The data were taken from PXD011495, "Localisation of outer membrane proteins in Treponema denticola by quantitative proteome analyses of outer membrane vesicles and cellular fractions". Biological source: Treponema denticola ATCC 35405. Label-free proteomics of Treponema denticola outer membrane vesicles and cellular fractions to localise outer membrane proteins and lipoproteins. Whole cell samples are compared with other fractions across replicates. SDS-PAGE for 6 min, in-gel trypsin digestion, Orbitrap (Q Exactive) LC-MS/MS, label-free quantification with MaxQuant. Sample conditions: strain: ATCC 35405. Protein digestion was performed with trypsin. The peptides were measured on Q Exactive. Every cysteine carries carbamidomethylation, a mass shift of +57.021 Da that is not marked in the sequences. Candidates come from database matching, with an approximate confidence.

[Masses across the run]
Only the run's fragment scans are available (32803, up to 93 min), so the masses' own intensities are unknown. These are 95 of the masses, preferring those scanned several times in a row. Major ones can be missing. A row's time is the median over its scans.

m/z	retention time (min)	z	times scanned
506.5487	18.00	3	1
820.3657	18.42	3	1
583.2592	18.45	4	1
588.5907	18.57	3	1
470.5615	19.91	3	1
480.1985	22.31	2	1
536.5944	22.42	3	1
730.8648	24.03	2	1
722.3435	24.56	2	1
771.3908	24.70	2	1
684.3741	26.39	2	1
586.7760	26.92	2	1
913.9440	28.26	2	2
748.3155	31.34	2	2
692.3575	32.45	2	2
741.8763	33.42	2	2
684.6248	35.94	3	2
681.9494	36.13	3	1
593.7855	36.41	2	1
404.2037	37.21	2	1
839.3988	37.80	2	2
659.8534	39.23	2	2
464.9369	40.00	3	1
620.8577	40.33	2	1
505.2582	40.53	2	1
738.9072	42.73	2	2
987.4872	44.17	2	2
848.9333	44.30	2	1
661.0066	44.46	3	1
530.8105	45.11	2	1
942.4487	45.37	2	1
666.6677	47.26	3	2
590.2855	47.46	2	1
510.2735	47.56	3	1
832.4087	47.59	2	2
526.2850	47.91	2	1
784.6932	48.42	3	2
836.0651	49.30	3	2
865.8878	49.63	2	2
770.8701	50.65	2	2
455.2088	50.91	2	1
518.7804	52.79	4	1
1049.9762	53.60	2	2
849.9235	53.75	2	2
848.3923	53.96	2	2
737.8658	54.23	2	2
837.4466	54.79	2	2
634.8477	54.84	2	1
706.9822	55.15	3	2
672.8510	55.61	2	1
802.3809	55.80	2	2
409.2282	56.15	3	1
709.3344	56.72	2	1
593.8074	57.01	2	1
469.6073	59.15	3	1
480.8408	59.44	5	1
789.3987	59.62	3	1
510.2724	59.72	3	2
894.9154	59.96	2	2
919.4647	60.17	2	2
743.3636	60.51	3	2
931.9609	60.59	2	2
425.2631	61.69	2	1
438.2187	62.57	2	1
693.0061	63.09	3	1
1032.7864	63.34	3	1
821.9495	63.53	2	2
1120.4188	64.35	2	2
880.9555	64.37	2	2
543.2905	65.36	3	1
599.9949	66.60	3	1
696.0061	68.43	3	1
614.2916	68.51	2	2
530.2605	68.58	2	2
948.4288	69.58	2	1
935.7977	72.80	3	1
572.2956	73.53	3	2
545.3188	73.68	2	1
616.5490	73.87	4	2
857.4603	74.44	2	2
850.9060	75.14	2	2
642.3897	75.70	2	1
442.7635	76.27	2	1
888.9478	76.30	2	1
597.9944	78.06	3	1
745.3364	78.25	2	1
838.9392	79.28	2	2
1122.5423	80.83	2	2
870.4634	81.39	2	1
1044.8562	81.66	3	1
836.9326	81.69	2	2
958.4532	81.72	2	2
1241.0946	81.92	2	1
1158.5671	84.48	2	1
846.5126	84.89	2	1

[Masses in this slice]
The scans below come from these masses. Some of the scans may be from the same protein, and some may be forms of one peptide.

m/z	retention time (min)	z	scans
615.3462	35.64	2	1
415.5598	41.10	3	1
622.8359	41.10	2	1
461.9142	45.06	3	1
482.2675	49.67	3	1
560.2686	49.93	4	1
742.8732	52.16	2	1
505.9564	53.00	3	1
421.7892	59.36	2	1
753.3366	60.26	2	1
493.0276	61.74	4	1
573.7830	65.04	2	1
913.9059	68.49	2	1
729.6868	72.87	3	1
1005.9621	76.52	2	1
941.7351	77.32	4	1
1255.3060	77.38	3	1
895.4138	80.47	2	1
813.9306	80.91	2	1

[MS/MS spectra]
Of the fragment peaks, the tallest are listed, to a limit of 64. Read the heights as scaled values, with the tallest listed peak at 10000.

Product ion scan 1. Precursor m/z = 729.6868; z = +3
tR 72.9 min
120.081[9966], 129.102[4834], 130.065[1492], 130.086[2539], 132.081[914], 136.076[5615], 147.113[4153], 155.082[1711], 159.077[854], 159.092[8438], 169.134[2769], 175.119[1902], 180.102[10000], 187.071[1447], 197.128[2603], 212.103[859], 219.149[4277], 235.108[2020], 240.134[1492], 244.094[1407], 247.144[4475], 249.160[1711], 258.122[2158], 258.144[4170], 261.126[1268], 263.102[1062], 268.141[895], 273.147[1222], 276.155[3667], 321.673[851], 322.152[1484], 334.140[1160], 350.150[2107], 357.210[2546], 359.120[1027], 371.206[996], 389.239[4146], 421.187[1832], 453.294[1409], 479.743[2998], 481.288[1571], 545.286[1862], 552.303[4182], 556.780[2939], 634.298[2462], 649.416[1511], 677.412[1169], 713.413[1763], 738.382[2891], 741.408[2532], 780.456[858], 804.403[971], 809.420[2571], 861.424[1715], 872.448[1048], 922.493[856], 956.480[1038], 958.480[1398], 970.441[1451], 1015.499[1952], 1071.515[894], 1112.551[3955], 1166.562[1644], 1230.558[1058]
Match: LM[Oxidation]QRPVMGGEDFAWYLEK isolated at M+1 (99%)
Protein: Peptidase, M20/M25/M40 family (TDE_0654, Q73PZ1)
Explained peaks: immonium F at 120.08; immonium W at 159.09; immonium Y at 136.08; y1-H2O at 129.10; y4 at 552.30; y2-H2O at 258.14; y1 at 147.11; y3 at 389.24; y2 at 276.16; y5 at 738.38; b2-CH4SO at 197.13; y6 at 809.42; y1-NH3 at 130.09; b6 at 741.41; internal AW at 258.12; internal WY at 350.15; internal DF-CO at 235.11; b4 at 545.29; internal AWY at 421.19; a6 at 713.41; b11-CH4SO at 1166.56; b4-CH4SO at 481.29; internal WY-CO at 322.15; internal GE at 187.07; internal GGE at 244.09; b2 at 261.13; b4(2+) at 273.15; b6-CH4SO at 677.41; internal DFA at 334.14; internal DF at 263.10; b11 at 1230.56; b7 at 872.45; y7 at 956.48; internal GGED at 359.12; b6(2+) at 371.21; y4-NH3(2+) at 268.14; y8 at 1071.52; b9-CH4SO at 922.49; internal GE-CO at 159.08; b5(2+) at 321.67

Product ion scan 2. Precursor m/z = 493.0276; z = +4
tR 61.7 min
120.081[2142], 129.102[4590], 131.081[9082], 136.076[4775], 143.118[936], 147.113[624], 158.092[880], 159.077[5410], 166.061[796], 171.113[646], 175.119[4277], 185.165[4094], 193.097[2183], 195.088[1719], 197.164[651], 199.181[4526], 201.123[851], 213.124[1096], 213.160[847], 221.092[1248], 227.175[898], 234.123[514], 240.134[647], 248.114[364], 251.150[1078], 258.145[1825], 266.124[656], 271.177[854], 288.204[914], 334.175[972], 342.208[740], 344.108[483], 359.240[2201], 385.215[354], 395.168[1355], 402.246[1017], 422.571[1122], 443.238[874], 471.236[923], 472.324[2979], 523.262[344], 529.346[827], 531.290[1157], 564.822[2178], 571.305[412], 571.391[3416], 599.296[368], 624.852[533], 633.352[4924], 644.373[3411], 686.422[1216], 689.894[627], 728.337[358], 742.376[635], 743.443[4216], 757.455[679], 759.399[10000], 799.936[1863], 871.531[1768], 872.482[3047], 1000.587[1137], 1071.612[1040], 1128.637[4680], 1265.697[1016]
Match: SAVIGYIHGAEKGDVIALR (99%)
Protein: Peptidase, M20/M25/M40 family (TDE_0654, Q73PZ1)
Explained peaks: a2 at 131.08; b2 at 159.08; y12(2+) at 633.35; immonium Y at 136.08; y11 at 1128.64; y1 at 175.12; y7 at 743.44; internal VI-CO at 185.17; y5 at 571.39; y4 at 472.32; y3 at 359.24; internal GY-CO at 193.10; y11(2+) at 564.82; y15(2+) at 799.94; b3 at 258.15; y8 at 871.53; internal HG at 195.09; internal HGAE at 395.17; internal GY at 221.09; y6 at 686.42; y9 at 1000.59; y12(3+) at 422.57; internal IH at 251.15; y10 at 1071.61; y12 at 1265.70; internal IGY at 334.18; internal AV-CO at 143.12; internal GYIH at 471.24; y2 at 288.20; y1-NH3 at 158.09; y2-NH3 at 271.18; internal VI at 213.16; internal HGA at 266.12; b3-H2O at 240.13; internal AV at 171.11; y13(2+) at 689.89
Likely co-fragmented peptide: IIDLENIR, charge 2, m/z 493.29; its peaks: b2 at 227.18; y3 at 402.25; y4 at 531.29; y5 at 644.37; y6 at 759.40; y7 at 872.48

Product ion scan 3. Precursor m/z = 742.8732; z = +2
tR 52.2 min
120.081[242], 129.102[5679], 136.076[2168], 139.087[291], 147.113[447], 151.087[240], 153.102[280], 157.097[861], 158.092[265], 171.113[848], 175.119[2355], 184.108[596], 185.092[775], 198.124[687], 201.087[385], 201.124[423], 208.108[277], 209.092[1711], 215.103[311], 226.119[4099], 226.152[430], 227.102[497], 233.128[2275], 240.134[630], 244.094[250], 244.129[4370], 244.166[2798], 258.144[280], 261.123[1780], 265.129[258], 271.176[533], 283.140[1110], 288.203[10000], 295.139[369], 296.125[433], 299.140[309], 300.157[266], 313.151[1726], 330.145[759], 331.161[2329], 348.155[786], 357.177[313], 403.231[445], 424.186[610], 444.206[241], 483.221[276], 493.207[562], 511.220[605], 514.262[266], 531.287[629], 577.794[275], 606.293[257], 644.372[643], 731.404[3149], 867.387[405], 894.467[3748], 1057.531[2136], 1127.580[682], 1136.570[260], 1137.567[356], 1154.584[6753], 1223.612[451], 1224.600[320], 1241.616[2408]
Match: DKSPYYSIQDIR (99%)
Protein: Amino acid ABC transporter, amino acid-binding protein, putative (TDE_2092, Q73KX5)
Explained peaks: y2 at 288.20; y9 at 1154.58; b2 at 244.13; b2-H2O at 226.12; y7 at 894.47; y6 at 731.40; y10 at 1241.62; y1 at 175.12; b3 at 331.16; internal PY-CO at 233.13; immonium Y at 136.08; y8 at 1057.53; internal PY at 261.12; b3-H2O at 313.15; internal SP-CO at 157.10; internal SPY at 348.16; internal SP at 185.09; internal SPY-H2O at 330.15; y5 at 644.37; y4 at 531.29; internal PYY at 424.19; internal SPYY at 511.22; y2-NH3 at 271.18; b2-NH3 at 227.10; y10-H2O at 1223.61; y3 at 403.23; internal SI at 201.12; y9-NH3 at 1137.57; y10-NH3 at 1224.60; internal IQD at 357.18; y9(2+) at 577.79; y4-NH3 at 514.26; y1-NH3 at 158.09; y9-H2O at 1136.57; internal QD at 244.09; internal SIQD at 444.21

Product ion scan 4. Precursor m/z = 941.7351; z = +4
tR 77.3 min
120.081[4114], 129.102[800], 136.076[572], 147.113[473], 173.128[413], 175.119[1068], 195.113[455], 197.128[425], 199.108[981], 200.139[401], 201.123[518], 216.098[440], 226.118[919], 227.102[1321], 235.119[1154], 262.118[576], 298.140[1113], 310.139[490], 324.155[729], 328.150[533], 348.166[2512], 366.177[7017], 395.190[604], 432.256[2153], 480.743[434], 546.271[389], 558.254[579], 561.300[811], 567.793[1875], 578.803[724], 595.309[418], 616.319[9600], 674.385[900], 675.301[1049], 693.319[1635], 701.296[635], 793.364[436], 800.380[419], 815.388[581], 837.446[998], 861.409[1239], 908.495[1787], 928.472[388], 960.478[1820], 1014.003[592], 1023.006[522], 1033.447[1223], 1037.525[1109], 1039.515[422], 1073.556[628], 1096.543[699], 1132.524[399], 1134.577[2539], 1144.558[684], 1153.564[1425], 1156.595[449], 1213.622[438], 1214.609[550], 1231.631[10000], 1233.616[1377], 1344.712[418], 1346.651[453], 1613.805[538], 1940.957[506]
Match: EVHPTEPAVITVGQFHSGSAFNIIPPEAYLEGTVR isolated at M+1 (98%)
Protein: Peptidase, M20/M25/M40 family (TDE_0654, Q73PZ1)
Explained peaks: y11 at 1231.63; y11(2+) at 616.32; b3 at 366.18; immonium F at 120.08; y10 at 1134.58; b3-H2O at 348.17; y4 at 432.26; y10(2+) at 567.79; b9 at 960.48; b6 at 693.32; b22(2+) at 1153.56; internal EP at 227.10; b8 at 861.41; internal HP at 235.12; internal EPA at 298.14; y9 at 1037.53; y1 at 175.12; y7 at 837.45; internal PT at 199.11; y6 at 674.39; y5 at 561.30; internal PPE at 324.16; b11-H2O(2+) at 578.80; b21(2+) at 1096.54; b22-H2O(2+) at 1144.56; b10 at 1073.56; internal PPEA at 395.19; b20-H2O(2+) at 1014.00; internal PPEAY at 558.25; internal FN at 262.12; immonium Y at 136.08; y11-NH3 at 1214.61; internal PTE at 328.15; b20(2+) at 1023.01; a2 at 201.12; internal PTE-H2O at 310.14; internal PP at 195.11; b11-H2O at 1156.60; internal GSA at 216.10; y11-H2O at 1213.62; b9(2+) at 480.74; y12 at 1344.71; internal PTEPAV at 595.31; b5-H2O at 546.27

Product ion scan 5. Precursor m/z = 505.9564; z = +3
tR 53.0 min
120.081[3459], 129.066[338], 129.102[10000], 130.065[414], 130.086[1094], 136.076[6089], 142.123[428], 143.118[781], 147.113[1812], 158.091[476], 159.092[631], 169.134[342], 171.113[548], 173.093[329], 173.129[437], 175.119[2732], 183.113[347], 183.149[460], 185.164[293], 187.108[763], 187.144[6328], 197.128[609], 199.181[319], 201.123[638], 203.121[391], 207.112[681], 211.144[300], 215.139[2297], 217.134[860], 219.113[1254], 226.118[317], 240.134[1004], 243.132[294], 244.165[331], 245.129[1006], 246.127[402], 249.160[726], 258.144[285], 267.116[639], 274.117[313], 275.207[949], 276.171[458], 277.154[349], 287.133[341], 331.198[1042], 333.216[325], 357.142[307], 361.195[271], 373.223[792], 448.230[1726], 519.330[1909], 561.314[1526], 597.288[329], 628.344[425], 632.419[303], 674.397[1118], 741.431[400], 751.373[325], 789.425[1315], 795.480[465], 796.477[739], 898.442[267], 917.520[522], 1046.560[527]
Match: VKEIEKDIISWR (98%)
Protein: Peptidase, M20/M25/M40 family (TDE_0654, Q73PZ1)
Explained peaks: y1 at 175.12; y3 at 448.23; y4 at 561.31; y6 at 789.43; y5 at 674.40; immonium W at 159.09; y8 at 1046.56; y7 at 917.52; y1-NH3 at 158.09; b2-NH3 at 211.14; y2 at 361.20

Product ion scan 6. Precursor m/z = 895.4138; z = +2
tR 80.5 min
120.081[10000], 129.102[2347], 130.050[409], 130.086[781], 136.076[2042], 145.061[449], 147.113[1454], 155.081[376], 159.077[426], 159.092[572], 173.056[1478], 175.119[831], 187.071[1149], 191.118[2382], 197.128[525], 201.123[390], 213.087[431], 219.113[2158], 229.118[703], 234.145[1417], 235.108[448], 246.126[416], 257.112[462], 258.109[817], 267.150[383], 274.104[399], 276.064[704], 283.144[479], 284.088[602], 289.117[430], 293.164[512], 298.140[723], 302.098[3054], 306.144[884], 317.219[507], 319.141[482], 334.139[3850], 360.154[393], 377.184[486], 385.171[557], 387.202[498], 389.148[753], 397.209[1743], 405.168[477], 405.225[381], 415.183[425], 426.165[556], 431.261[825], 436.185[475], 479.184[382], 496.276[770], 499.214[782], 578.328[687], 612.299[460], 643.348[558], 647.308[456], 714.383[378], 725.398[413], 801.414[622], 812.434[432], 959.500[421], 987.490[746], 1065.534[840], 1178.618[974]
Match: DGEIDCIWSAFVYSK (90%)
Protein: Amino acid ABC transporter, amino acid-binding protein, putative (TDE_2092, Q73KX5)
Explained peaks: immonium F at 120.08; b3 at 302.10; internal AF-CO at 191.12; y1-H2O at 129.10; internal AF at 219.11; immonium Y at 136.08; y3 at 397.21; b2 at 173.06; y1 at 147.11; y2 at 234.15; internal GE at 187.07; internal SAF at 306.14; y1-NH3 at 130.09; y4 at 496.28; internal IDC at 389.15; y8 at 987.49; internal DC at 276.06; internal ID at 229.12; y7 at 801.41; b3-H2O at 284.09; immonium W at 159.09; y5 at 643.35; internal IWS at 387.20; a2 at 145.06; internal SA at 159.08; b4 at 415.18; a3 at 274.10; internal ID-CO at 201.12; y6 at 714.38

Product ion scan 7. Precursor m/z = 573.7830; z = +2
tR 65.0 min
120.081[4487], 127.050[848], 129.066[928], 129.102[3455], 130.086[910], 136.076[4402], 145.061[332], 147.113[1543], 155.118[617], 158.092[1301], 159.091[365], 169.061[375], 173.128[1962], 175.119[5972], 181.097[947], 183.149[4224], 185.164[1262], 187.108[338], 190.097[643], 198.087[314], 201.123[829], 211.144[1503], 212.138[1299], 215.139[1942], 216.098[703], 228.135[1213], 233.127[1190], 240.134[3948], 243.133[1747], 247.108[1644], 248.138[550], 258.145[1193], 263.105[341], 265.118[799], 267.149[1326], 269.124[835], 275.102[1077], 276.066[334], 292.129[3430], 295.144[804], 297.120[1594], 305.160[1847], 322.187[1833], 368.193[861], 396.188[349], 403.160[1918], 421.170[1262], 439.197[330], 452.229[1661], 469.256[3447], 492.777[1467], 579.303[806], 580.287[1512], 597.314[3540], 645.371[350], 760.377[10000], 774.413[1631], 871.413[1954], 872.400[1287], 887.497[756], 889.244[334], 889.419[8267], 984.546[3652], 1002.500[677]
Match: GSIEYQFFR (99%)
Protein: Peptidase, M20/M25/M40 family (TDE_0654, Q73PZ1)
Explained peaks: y5 at 760.38; y6 at 889.42; y1 at 175.12; immonium F at 120.08; immonium Y at 136.08; b3-H2O at 240.13; y4 at 597.31; y3 at 469.26; internal YQ at 292.13; internal SI-CO at 173.13; y6-H2O at 871.41; internal IE-CO at 215.14; internal EYQ-H2O at 403.16; y2-NH3 at 305.16; y2 at 322.19; internal IE at 243.13; y3-NH3 at 452.23; y4-NH3 at 580.29; internal FF-CO at 267.15; y1-NH3 at 158.09; y6-NH3 at 872.40; internal EYQ at 421.17; b3 at 258.15; b2-H2O at 127.05; internal SI at 201.12; y4-H2O at 579.30; internal FF at 295.14; y7 at 1002.50; b2 at 145.06; internal YQF at 439.20
Likely co-fragmented peptide: EGGAVIPIPIENEVKR, charge 3, m/z 574.32; its peaks: y5 at 645.37; y6 at 774.41; y7 at 887.50; y8 at 984.55

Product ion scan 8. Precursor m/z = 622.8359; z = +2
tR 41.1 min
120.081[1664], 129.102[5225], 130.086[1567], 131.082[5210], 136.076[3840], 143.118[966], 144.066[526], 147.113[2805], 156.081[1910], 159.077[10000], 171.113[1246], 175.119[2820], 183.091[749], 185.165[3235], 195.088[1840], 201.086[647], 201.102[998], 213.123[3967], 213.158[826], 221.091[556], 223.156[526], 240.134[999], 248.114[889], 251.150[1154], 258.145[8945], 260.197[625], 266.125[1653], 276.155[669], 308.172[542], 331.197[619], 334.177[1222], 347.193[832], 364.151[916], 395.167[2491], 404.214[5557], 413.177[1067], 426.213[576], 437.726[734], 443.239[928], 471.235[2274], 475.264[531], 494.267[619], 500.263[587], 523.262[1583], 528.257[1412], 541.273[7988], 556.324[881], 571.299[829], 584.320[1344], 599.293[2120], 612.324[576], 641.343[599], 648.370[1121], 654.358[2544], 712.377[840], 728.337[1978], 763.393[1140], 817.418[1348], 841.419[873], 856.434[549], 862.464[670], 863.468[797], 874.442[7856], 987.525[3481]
Relative to scan 2, this peptide measures about 724.42 Da lighter. Shared peaks include that scan's b2 and b3. Shifted by that mass: scan 2's y8 to 147.11 (y1 here), y9 to 276.16 (y2 here), y10 to 347.19 (y3 here), y11 to 404.21 (y4 here), y12 to 541.27 (y5 here).
Match: SAVIGYIHGAEK (99%)
Protein: Peptidase, M20/M25/M40 family (TDE_0654, Q73PZ1)
Explained peaks: b2 at 159.08; b3 at 258.15; y5 at 541.27; y8 at 874.44; y4 at 404.21; y1-H2O at 129.10; a2 at 131.08; immonium Y at 136.08; y9 at 987.53; internal VI-CO at 185.17; y1 at 147.11; y6 at 654.36; internal HGAE at 395.17; internal GYIH at 471.24; internal HG at 195.09; internal HGA at 266.13; y5-H2O at 523.26; y1-NH3 at 130.09; y7 at 817.42; internal AV at 171.11; internal IGY at 334.18; internal IH at 251.15; b3-H2O at 240.13; internal AV-CO at 143.12; y3 at 347.19; internal VI at 213.16; y8(2+) at 437.73; y2 at 276.16; internal AE at 201.09; y9(2+) at 494.27; internal GY at 221.09; y8-H2O at 856.43; internal IHG at 308.17; internal IH-CO at 223.16

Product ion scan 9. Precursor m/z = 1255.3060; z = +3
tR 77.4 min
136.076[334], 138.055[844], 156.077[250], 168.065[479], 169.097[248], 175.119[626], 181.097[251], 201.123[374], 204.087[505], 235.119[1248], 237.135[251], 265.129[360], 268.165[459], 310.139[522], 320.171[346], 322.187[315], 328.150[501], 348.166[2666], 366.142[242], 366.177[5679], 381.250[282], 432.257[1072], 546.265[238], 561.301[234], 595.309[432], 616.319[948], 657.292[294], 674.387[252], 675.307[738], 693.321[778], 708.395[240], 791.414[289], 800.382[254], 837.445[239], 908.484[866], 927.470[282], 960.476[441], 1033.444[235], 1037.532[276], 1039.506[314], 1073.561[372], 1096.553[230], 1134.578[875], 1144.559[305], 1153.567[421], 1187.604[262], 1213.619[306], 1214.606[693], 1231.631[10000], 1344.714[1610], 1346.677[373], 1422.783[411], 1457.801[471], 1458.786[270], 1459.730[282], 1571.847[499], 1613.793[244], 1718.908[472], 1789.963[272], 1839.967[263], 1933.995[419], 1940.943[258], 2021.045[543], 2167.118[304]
Match: EVHPTEPAVITVGQFHSGSAFNIIPPEAYLEGTVR isolated at M+1 (90%) or EVHPTEPAVITVGQ[Deamidated]FHSGSAFNIIPPEAYLEGTVR (10%)
Deamidation and a 13C precursor both add about 1 Da.
Protein: Peptidase, M20/M25/M40 family (TDE_0654, Q73PZ1)
Explained peaks (top candidate): y11 at 1231.63; b3 at 366.18; b3-H2O at 348.17; y12 at 1344.71; internal HP at 235.12; y4 at 432.26; y11(2+) at 616.32; y10 at 1134.58; y8 at 908.48; b6 at 693.32; b6-H2O at 675.31; y11-NH3 at 1214.61; y1 at 175.12; y19 at 2021.05; internal PTE-H2O at 310.14; internal PTE at 328.15; y14 at 1571.85; y15 at 1718.91; y13 at 1457.80; internal PAV at 268.17; b9 at 960.48; internal PTEPAV at 595.31; b22(2+) at 1153.57; y18 at 1934.00; a2 at 201.12; b10 at 1073.56; immonium Y at 136.08; y11-H2O at 1213.62; b22-H2O(2+) at 1144.56; internal PAVI at 381.25; y9 at 1037.53; y16 at 1789.96; y6 at 674.39; internal VH at 237.14; internal PA at 169.10; y7 at 837.45; b5-H2O at 546.27; y5 at 561.30; b21(2+) at 1096.55

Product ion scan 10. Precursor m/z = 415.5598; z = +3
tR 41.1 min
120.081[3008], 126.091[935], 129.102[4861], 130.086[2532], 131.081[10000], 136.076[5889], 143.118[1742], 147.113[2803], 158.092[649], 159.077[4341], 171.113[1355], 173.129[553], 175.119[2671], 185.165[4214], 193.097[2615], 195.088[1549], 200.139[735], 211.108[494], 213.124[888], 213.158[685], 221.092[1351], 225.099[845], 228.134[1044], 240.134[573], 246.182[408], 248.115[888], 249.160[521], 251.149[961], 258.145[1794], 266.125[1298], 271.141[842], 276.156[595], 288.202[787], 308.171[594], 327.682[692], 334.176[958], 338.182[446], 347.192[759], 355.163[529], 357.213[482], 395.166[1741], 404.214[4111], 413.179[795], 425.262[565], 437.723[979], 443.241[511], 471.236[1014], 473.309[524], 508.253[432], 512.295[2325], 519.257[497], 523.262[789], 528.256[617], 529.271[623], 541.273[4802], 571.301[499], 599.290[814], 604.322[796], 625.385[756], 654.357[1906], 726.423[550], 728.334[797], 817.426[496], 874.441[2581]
Same neutral mass as scan 8, in a different charge state and at about the same time. Shared peaks include scan 8's y2, y3, y4, y5, y6, y7, y8 and y8(2+).
Match: SAVIGYIHGAEK (99%)
Protein: Peptidase, M20/M25/M40 family (TDE_0654, Q73PZ1)
Explained peaks: a2 at 131.08; immonium Y at 136.08; y1-H2O at 129.10; y5 at 541.27; b2 at 159.08; internal VI-CO at 185.17; y4 at 404.21; y1 at 147.11; internal GY-CO at 193.10; y8 at 874.44; y1-NH3 at 130.09; y6 at 654.36; b3 at 258.15; internal AV-CO at 143.12; internal HGAE at 395.17; internal HG at 195.09; internal AV at 171.11; internal GY at 221.09; internal HGA at 266.13; internal GYIH at 471.24; y8(2+) at 437.72; internal IH at 251.15; internal IGY at 334.18; y5(2+) at 271.14; y5-H2O at 523.26; y3 at 347.19; y6(2+) at 327.68; internal VI at 213.16; y2 at 276.16; internal IHG at 308.17; b3-H2O at 240.13; y7 at 817.43

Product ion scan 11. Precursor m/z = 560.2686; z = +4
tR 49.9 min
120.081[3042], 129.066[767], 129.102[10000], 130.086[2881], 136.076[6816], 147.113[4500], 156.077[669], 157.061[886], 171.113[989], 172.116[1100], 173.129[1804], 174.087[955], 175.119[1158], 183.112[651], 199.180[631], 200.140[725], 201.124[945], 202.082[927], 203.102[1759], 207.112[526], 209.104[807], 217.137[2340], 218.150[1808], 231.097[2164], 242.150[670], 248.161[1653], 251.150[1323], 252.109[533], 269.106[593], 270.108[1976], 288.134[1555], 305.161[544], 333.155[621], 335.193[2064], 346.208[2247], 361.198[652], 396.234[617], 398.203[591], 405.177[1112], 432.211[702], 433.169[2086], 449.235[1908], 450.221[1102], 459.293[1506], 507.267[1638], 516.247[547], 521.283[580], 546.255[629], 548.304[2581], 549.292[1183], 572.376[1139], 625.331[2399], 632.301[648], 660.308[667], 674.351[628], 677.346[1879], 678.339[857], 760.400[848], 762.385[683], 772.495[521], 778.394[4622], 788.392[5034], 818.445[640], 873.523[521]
Match: NSFMHACGHDAHTSILLGAAK (90%)
Protein: Peptidase, M20/M25/M40 family (TDE_0654, Q73PZ1)
Explained peaks: y1-H2O at 129.10; y1 at 147.11; immonium F at 120.08; y1-NH3 at 130.09; y4 at 346.21; y2 at 218.15; y5 at 459.29; y6 at 572.38; a2 at 174.09; y2-NH3 at 201.12; b2 at 202.08; y2-H2O at 200.14; internal LGA at 242.15; y8 at 772.50
Likely co-fragmented peptide: GGIKPGDYITEVNSTK, charge 3, m/z 560.29; its peaks: y2 at 248.16; y3 at 335.19; y4 at 449.24; y5 at 548.30; b7 at 625.33; y6 at 677.35; y7 at 778.39; b8 at 788.39

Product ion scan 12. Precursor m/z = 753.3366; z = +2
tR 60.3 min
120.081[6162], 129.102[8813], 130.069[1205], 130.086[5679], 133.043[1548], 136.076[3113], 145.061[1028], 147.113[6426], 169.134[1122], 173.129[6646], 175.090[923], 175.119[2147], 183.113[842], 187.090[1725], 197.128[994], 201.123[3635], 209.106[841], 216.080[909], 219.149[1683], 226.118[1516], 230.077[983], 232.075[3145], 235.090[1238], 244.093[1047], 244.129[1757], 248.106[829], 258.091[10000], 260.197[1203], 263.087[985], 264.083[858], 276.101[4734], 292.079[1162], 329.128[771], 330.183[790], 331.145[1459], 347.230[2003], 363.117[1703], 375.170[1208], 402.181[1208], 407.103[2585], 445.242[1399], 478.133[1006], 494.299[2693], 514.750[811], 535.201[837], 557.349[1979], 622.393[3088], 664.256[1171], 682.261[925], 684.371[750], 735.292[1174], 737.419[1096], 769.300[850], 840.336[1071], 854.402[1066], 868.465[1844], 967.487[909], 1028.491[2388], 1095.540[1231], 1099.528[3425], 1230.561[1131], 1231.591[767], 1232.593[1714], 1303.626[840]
Match: GSMMACMDKFSIK (99%)
Protein: Peptidase, M20/M25/M40 family (TDE_0654, Q73PZ1)
Explained peaks: b3-H2O at 258.09; y1-H2O at 129.10; internal SI-CO at 173.13; y1 at 147.11; immonium F at 120.08; y1-NH3 at 130.09; b3 at 276.10; internal SI at 201.12; y9 at 1099.53; internal AC at 232.08; y5 at 622.39; y4 at 494.30; internal CMD at 407.10; y8 at 1028.49; y3 at 347.23; y7 at 868.47; internal DK at 244.13; internal MAC at 363.12; immonium C(cam) at 133.04; internal MDK at 375.17; y2 at 260.20; internal CM at 292.08; y10 at 1230.56; y6 at 737.42; b2 at 145.06; internal MM at 263.09; internal CM-CO at 264.08; internal SI-H2O at 183.11; internal CMDK at 535.20; a3 at 248.11; y8(2+) at 514.75

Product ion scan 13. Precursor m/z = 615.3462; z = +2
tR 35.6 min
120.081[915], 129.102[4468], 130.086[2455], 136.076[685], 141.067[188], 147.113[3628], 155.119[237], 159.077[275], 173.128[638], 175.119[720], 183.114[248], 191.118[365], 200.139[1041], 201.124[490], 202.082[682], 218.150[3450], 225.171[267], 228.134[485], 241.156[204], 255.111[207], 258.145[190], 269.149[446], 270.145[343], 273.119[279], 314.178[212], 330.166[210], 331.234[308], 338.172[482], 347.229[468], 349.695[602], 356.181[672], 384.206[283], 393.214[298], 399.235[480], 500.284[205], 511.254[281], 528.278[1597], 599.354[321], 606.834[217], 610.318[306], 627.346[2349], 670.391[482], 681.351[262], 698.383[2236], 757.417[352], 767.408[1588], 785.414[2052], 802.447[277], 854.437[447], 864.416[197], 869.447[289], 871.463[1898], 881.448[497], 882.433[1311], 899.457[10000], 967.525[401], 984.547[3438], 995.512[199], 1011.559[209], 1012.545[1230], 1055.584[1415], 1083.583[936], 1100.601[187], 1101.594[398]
Match: RIEEVASNIAK (99%)
Protein: Peptidase, M20/M25/M40 family (TDE_0654, Q73PZ1)
Explained peaks: b8 at 899.46; y1-H2O at 129.10; y1 at 147.11; y2 at 218.15; a9 at 984.55; y1-NH3 at 130.09; b5 at 627.35; b6 at 698.38; b7 at 785.41; a8 at 871.46; b4 at 528.28; b7-H2O at 767.41; a10 at 1055.58; b8-NH3 at 882.43; b9 at 1012.55; y2-H2O at 200.14; b10 at 1083.58; internal SN at 202.08; b6(2+) at 349.70; b8-H2O at 881.45; y2-NH3 at 201.12; internal NI at 228.13; a6 at 670.39; b3 at 399.24; a7 at 757.42; a5 at 599.35; y3 at 331.23; b5-NH3 at 610.32; b7(2+) at 393.21; b7-H2O(2+) at 384.21; b4-NH3 at 511.25; internal ASN at 273.12; internal AS at 159.08; b6-NH3 at 681.35; parent-NH3(2+) at 606.83; b5(2+) at 314.18; internal ASN-H2O at 255.11; a4 at 500.28; b9-NH3 at 995.51; y5-NH3(2+) at 258.15; internal AS-H2O at 141.07

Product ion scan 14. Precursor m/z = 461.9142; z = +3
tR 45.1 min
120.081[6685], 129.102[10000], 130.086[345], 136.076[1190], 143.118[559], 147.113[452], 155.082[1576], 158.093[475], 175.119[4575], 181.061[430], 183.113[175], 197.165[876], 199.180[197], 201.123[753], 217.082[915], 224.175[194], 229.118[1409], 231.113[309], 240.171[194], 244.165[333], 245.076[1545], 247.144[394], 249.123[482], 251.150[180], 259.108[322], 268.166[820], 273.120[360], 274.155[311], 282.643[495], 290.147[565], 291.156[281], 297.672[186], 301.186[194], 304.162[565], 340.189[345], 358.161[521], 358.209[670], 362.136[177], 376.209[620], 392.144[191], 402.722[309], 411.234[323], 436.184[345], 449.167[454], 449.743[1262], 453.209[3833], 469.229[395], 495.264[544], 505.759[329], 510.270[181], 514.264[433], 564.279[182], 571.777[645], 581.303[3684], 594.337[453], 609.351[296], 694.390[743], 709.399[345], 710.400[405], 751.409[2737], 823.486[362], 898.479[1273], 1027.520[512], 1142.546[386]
Match: KLDEFGIKYDR (99%)
Protein: Peptidase, M20/M25/M40 family (TDE_0654, Q73PZ1)
Explained peaks: immonium F at 120.08; y1 at 175.12; y3 at 453.21; y4 at 581.30; y6 at 751.41; internal DE at 245.08; internal LD at 229.12; y7 at 898.48; y7(2+) at 449.74; immonium Y at 136.08; internal DE-CO at 217.08; internal LD-CO at 201.12; y5 at 694.39; y9(2+) at 571.78; y6(2+) at 376.21; y2 at 290.15; internal LDE at 358.16; y8 at 1027.52; y4-NH3(2+) at 282.64; y1-NH3 at 158.09; internal DEFG at 449.17; y8(2+) at 514.26; b4-NH3 at 469.23; y9 at 1142.55; y2-NH3 at 273.12; b3-NH3 at 340.19; y3-NH3 at 436.18; y4(2+) at 291.16; b2-H2O at 224.18; internal DEF at 392.14; y4-NH3 at 564.28
Likely co-fragmented peptide: KYPGILTIHGGPK, charge 3, m/z 460.94; its peaks: y1 at 147.11; y2 at 244.17; y3 at 301.19; y4 at 358.21; y5 at 495.26; y7 at 709.40

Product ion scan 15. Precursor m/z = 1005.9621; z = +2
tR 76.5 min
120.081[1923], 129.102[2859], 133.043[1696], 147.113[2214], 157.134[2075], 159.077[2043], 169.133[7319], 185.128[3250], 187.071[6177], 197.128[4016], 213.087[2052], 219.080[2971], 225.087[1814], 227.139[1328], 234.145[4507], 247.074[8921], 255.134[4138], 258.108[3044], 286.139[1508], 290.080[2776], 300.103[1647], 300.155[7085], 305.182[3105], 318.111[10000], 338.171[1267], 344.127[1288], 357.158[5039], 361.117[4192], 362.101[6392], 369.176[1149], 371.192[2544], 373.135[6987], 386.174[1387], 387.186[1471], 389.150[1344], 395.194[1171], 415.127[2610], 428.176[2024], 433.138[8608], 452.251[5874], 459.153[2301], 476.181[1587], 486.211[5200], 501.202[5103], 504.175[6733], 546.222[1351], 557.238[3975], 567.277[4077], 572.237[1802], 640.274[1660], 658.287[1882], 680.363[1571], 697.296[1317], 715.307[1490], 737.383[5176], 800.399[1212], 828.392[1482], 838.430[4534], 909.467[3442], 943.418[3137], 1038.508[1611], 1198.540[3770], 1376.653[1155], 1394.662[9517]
Match: ADMDALPVCEATGLDFASK (99%)
Protein: Peptidase, M20/M25/M40 family (TDE_0654, Q73PZ1)
Explained peaks: b3 at 318.11; y13 at 1394.66; internal DM at 247.07; b4 at 433.14; internal PV-CO at 169.13; internal DAL at 300.16; b5 at 504.18; internal DMD at 362.10; b2 at 187.07; y4 at 452.25; y7 at 737.38; internal PVC at 357.16; y8 at 838.43; y2 at 234.15; internal CEA at 361.12; y5 at 567.28; internal PV at 197.13; internal PVCEA at 557.24; y11 at 1198.54; y9 at 909.47; internal AL at 185.13; y3 at 305.18; internal DM-CO at 219.08; y1-H2O at 129.10; internal CE at 290.08; b4-H2O at 415.13; y1 at 147.11; internal AL-CO at 157.13; a2 at 159.08; immonium F at 120.08; internal PVCEAT at 658.29; immonium C(cam) at 133.04; b3-H2O at 300.10; y10 at 1038.51; a5 at 476.18; y6 at 680.36; internal GLD at 286.14; internal TGLD at 387.19; internal VCE at 389.15; y13-H2O at 1376.65

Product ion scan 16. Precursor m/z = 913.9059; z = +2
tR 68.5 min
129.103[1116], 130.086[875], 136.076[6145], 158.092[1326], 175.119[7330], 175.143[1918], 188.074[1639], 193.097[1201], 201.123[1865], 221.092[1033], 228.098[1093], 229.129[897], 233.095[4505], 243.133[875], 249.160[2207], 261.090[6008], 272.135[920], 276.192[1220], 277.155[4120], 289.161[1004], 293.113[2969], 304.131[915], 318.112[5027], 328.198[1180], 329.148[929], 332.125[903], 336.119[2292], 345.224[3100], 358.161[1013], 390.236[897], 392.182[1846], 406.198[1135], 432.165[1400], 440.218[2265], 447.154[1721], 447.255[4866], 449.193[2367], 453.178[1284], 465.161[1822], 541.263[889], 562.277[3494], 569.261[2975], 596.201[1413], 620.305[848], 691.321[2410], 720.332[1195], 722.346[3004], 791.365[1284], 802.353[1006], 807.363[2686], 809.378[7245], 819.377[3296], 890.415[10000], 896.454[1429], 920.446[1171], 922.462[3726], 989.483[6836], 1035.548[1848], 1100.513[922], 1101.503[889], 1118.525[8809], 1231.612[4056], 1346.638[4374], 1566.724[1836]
Match: MEGYDIEVAQELCNR (99%)
Protein: Amino acid ABC transporter, amino acid-binding protein, putative (TDE_2092, Q73KX5)
Explained peaks: y7 at 890.42; y9 at 1118.53; y1 at 175.12; y8 at 989.48; immonium Y at 136.08; b2 at 261.09; b3 at 318.11; a2 at 233.10; y11 at 1346.64; y10 at 1231.61; y4 at 562.28; y6 at 819.38; y5 at 691.32; y3 at 449.19; internal GYD at 336.12; internal YDI at 392.18; y13 at 1566.72; internal EGYD at 465.16; b5 at 596.20; y3-NH3 at 432.17; y1-NH3 at 158.09; internal GY-CO at 193.10; internal GY at 221.09; internal DIE at 358.16; y6-NH3 at 802.35; y2 at 289.16; internal AQE at 329.15; y9-H2O at 1100.51; y2-NH3 at 272.14; y9-NH3 at 1101.50; internal IE at 243.13

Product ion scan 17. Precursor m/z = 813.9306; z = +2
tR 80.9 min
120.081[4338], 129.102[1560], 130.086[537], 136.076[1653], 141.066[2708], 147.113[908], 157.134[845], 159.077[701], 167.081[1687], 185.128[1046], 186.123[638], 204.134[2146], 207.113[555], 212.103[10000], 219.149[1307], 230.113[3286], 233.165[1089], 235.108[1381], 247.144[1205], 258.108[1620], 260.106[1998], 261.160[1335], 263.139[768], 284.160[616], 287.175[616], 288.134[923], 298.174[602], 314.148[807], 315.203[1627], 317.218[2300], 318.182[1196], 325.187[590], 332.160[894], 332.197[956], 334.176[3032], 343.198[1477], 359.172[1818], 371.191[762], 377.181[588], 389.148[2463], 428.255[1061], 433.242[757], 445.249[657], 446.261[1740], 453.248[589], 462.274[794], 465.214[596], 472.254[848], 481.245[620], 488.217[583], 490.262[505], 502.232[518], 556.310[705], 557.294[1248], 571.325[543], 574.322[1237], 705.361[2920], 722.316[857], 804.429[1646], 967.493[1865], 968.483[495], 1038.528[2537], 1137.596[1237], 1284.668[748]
Match: GTALFVAYVMQELGK (99%)
Protein: Peptidase, M20/M25/M40 family (TDE_0654, Q73PZ1)
Explained peaks: b3-H2O at 212.10; immonium F at 120.08; b3 at 230.11; internal VAY at 334.18; y6 at 705.36; b2-H2O at 141.07; y9 at 1038.53; internal MQE at 389.15; y3 at 317.22; y2 at 204.13; internal MQ at 260.11; y8 at 967.49; internal VMQ at 359.17; y4 at 446.26; immonium Y at 136.08; y7 at 804.43; a4 at 315.20; internal QE at 258.11; y1-H2O at 129.10; b4 at 343.20; internal AY at 235.11; internal LF at 261.16; internal FV-CO at 219.15; y5-NH3 at 557.29; y5 at 574.32; y10 at 1137.60; internal FV at 247.14; internal FVA at 318.18; internal LF-CO at 233.17; internal AL at 185.13; internal ALF at 332.20; y1 at 147.11; b5-H2O at 472.25; internal AL-CO at 157.13; a5 at 462.27; internal YV at 263.14; internal QEL at 371.19; internal TALF at 433.24; y11 at 1284.67; y5-H2O at 556.31; b2 at 159.08; y2-H2O at 186.12; internal FVAY at 481.25; internal AYVM at 465.21; b4-H2O at 325.19; internal VMQE at 488.22; internal AY-CO at 207.11; b6-H2O at 571.33; y1-NH3 at 130.09; internal MQEL at 502.23; b5 at 490.26

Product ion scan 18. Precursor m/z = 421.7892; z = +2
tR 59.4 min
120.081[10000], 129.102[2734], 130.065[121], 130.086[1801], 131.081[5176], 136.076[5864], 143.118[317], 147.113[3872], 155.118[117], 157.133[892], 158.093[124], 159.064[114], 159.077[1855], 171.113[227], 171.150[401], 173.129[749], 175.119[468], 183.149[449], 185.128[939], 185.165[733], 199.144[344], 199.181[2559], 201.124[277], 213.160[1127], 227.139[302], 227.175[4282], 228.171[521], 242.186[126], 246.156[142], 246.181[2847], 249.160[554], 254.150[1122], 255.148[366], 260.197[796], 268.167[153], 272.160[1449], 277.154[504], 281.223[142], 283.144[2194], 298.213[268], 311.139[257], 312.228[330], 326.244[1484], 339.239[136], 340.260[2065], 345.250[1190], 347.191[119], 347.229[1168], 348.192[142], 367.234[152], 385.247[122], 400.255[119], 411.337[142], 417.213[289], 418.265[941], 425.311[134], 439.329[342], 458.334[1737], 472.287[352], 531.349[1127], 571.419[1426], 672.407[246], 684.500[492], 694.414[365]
Match: SAIILVVK (99%)
Protein: Amino acid ABC transporter, amino acid-binding protein, putative (TDE_2092, Q73KX5)
Explained peaks: a2 at 131.08; y1 at 147.11; y2 at 246.18; y1-H2O at 129.10; internal IIL at 340.26; b2 at 159.08; y1-NH3 at 130.09; y4 at 458.33; internal ILV at 326.24; b3 at 272.16; y5 at 571.42; y3 at 345.25; b3-H2O at 254.15; y2-H2O at 228.17; y6 at 684.50; internal IILV at 439.33; internal LVV at 312.23; internal AII at 298.21; b4-H2O at 367.23; internal ILVV at 425.31; b4 at 385.25
Likely co-fragmented peptide: FYLASLK, charge 2, m/z 421.24; its peaks: y2 at 260.20; b2 at 311.14; y3 at 347.23; y4 at 418.27; y5 at 531.35; y6 at 694.41

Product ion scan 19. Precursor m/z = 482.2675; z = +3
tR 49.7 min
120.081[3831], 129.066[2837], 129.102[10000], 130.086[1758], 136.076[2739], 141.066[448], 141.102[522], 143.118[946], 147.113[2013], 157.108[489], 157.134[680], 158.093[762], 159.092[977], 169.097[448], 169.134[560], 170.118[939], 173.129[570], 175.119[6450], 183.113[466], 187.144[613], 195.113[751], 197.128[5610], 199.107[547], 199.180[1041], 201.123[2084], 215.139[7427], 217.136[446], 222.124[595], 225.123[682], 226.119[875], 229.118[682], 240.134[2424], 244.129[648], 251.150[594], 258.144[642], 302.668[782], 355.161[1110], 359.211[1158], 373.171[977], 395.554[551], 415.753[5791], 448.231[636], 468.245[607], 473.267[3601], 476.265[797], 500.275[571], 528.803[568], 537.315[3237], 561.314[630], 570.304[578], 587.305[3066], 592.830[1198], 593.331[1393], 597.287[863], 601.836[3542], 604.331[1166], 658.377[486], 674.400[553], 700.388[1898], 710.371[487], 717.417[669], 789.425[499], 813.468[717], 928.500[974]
Match: EIEKDIISWRR (99%)
Protein: Peptidase, M20/M25/M40 family (TDE_0654, Q73PZ1)
Explained peaks: a2 at 215.14; y1 at 175.12; y6(2+) at 415.75; y7(2+) at 473.27; y9(2+) at 601.84; y8(2+) at 537.32; y4-NH3 at 587.31; internal EK-H2O at 240.13; internal IS at 201.12; y5-NH3 at 700.39; y9-H2O(2+) M+1 at 593.33; y9-H2O(2+) at 592.83; y4 at 604.33; y5(2+) at 359.21; internal EKD-H2O at 355.16; immonium W at 159.09; internal EKD at 373.17; b8 at 928.50; b5-H2O at 597.29; parent-H2O(3+) at 476.27; y4(2+) at 302.67; y1-NH3 at 158.09; y6-NH3 at 813.47; b2-H2O at 225.12; internal DI at 229.12; y5 at 717.42; internal KD at 244.13; internal EK at 258.14; b4 at 500.28; internal IS-CO at 173.13; y8-NH3(2+) at 528.80; y1-H2O at 157.11; b6-H2O at 710.37; y10(2+) at 658.38; internal IS-H2O at 183.11

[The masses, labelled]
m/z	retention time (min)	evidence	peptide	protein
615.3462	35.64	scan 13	RIEEVASNIAK	Peptidase, M20/M25/M40 family (Q73PZ1)
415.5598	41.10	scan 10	SAVIGYIHGAEK	Peptidase, M20/M25/M40 family (Q73PZ1)
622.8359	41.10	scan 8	SAVIGYIHGAEK	Peptidase, M20/M25/M40 family (Q73PZ1)
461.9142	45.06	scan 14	KLDEFGIKYDR	Peptidase, M20/M25/M40 family (Q73PZ1)
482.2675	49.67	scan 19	EIEKDIISWRR	Peptidase, M20/M25/M40 family (Q73PZ1)
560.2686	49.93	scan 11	NSFMHACGHDAHTSILLGAAK	Peptidase, M20/M25/M40 family (Q73PZ1)
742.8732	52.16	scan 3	DKSPYYSIQDIR	Amino acid ABC transporter, amino acid-binding protein, putative (Q73KX5)
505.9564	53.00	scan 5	VKEIEKDIISWR	Peptidase, M20/M25/M40 family (Q73PZ1)
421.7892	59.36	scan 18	SAIILVVK	Amino acid ABC transporter, amino acid-binding protein, putative (Q73KX5)
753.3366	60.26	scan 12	GSMMACMDKFSIK	Peptidase, M20/M25/M40 family (Q73PZ1)
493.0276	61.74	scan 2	SAVIGYIHGAEKGDVIALR	Peptidase, M20/M25/M40 family (Q73PZ1)
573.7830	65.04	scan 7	GSIEYQFFR	Peptidase, M20/M25/M40 family (Q73PZ1)
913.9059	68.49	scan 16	MEGYDIEVAQELCNR	Amino acid ABC transporter, amino acid-binding protein, putative (Q73KX5)
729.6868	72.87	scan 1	LM[Oxidation]QRPVMGGEDFAWYLEK isolated at M+1	Peptidase, M20/M25/M40 family (Q73PZ1)
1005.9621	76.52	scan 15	ADMDALPVCEATGLDFASK	Peptidase, M20/M25/M40 family (Q73PZ1)
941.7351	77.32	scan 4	EVHPTEPAVITVGQFHSGSAFNIIPPEAYLEGTVR isolated at M+1	Peptidase, M20/M25/M40 family (Q73PZ1)
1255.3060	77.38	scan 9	EVHPTEPAVITVGQFHSGSAFNIIPPEAYLEGTVR isolated at M+1	Peptidase, M20/M25/M40 family (Q73PZ1)
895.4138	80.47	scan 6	DGEIDCIWSAFVYSK	Amino acid ABC transporter, amino acid-binding protein, putative (Q73KX5)
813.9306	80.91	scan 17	GTALFVAYVMQELGK	Peptidase, M20/M25/M40 family (Q73PZ1)

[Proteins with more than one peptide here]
- Scans 1, 2, 4, 5, 7, 8, 9, 10, 11, 12, 13, 14, 15, 17 and 19: 13 peptides of Peptidase, M20/M25/M40 family (TDE_0654, Q73PZ1). These scans cover residues 7-19, 41-51, 56-114, 178-190, 225-259, 272-282, 286-294, 323-340 and 376-390 of its 390 residues.
- Scans 3, 6, 16 and 18: 4 peptides of Amino acid ABC transporter, amino acid-binding protein, putative (TDE_2092, Q73KX5). These scans cover residues 71-85, 106-120 and 135-154 of its 279 residues.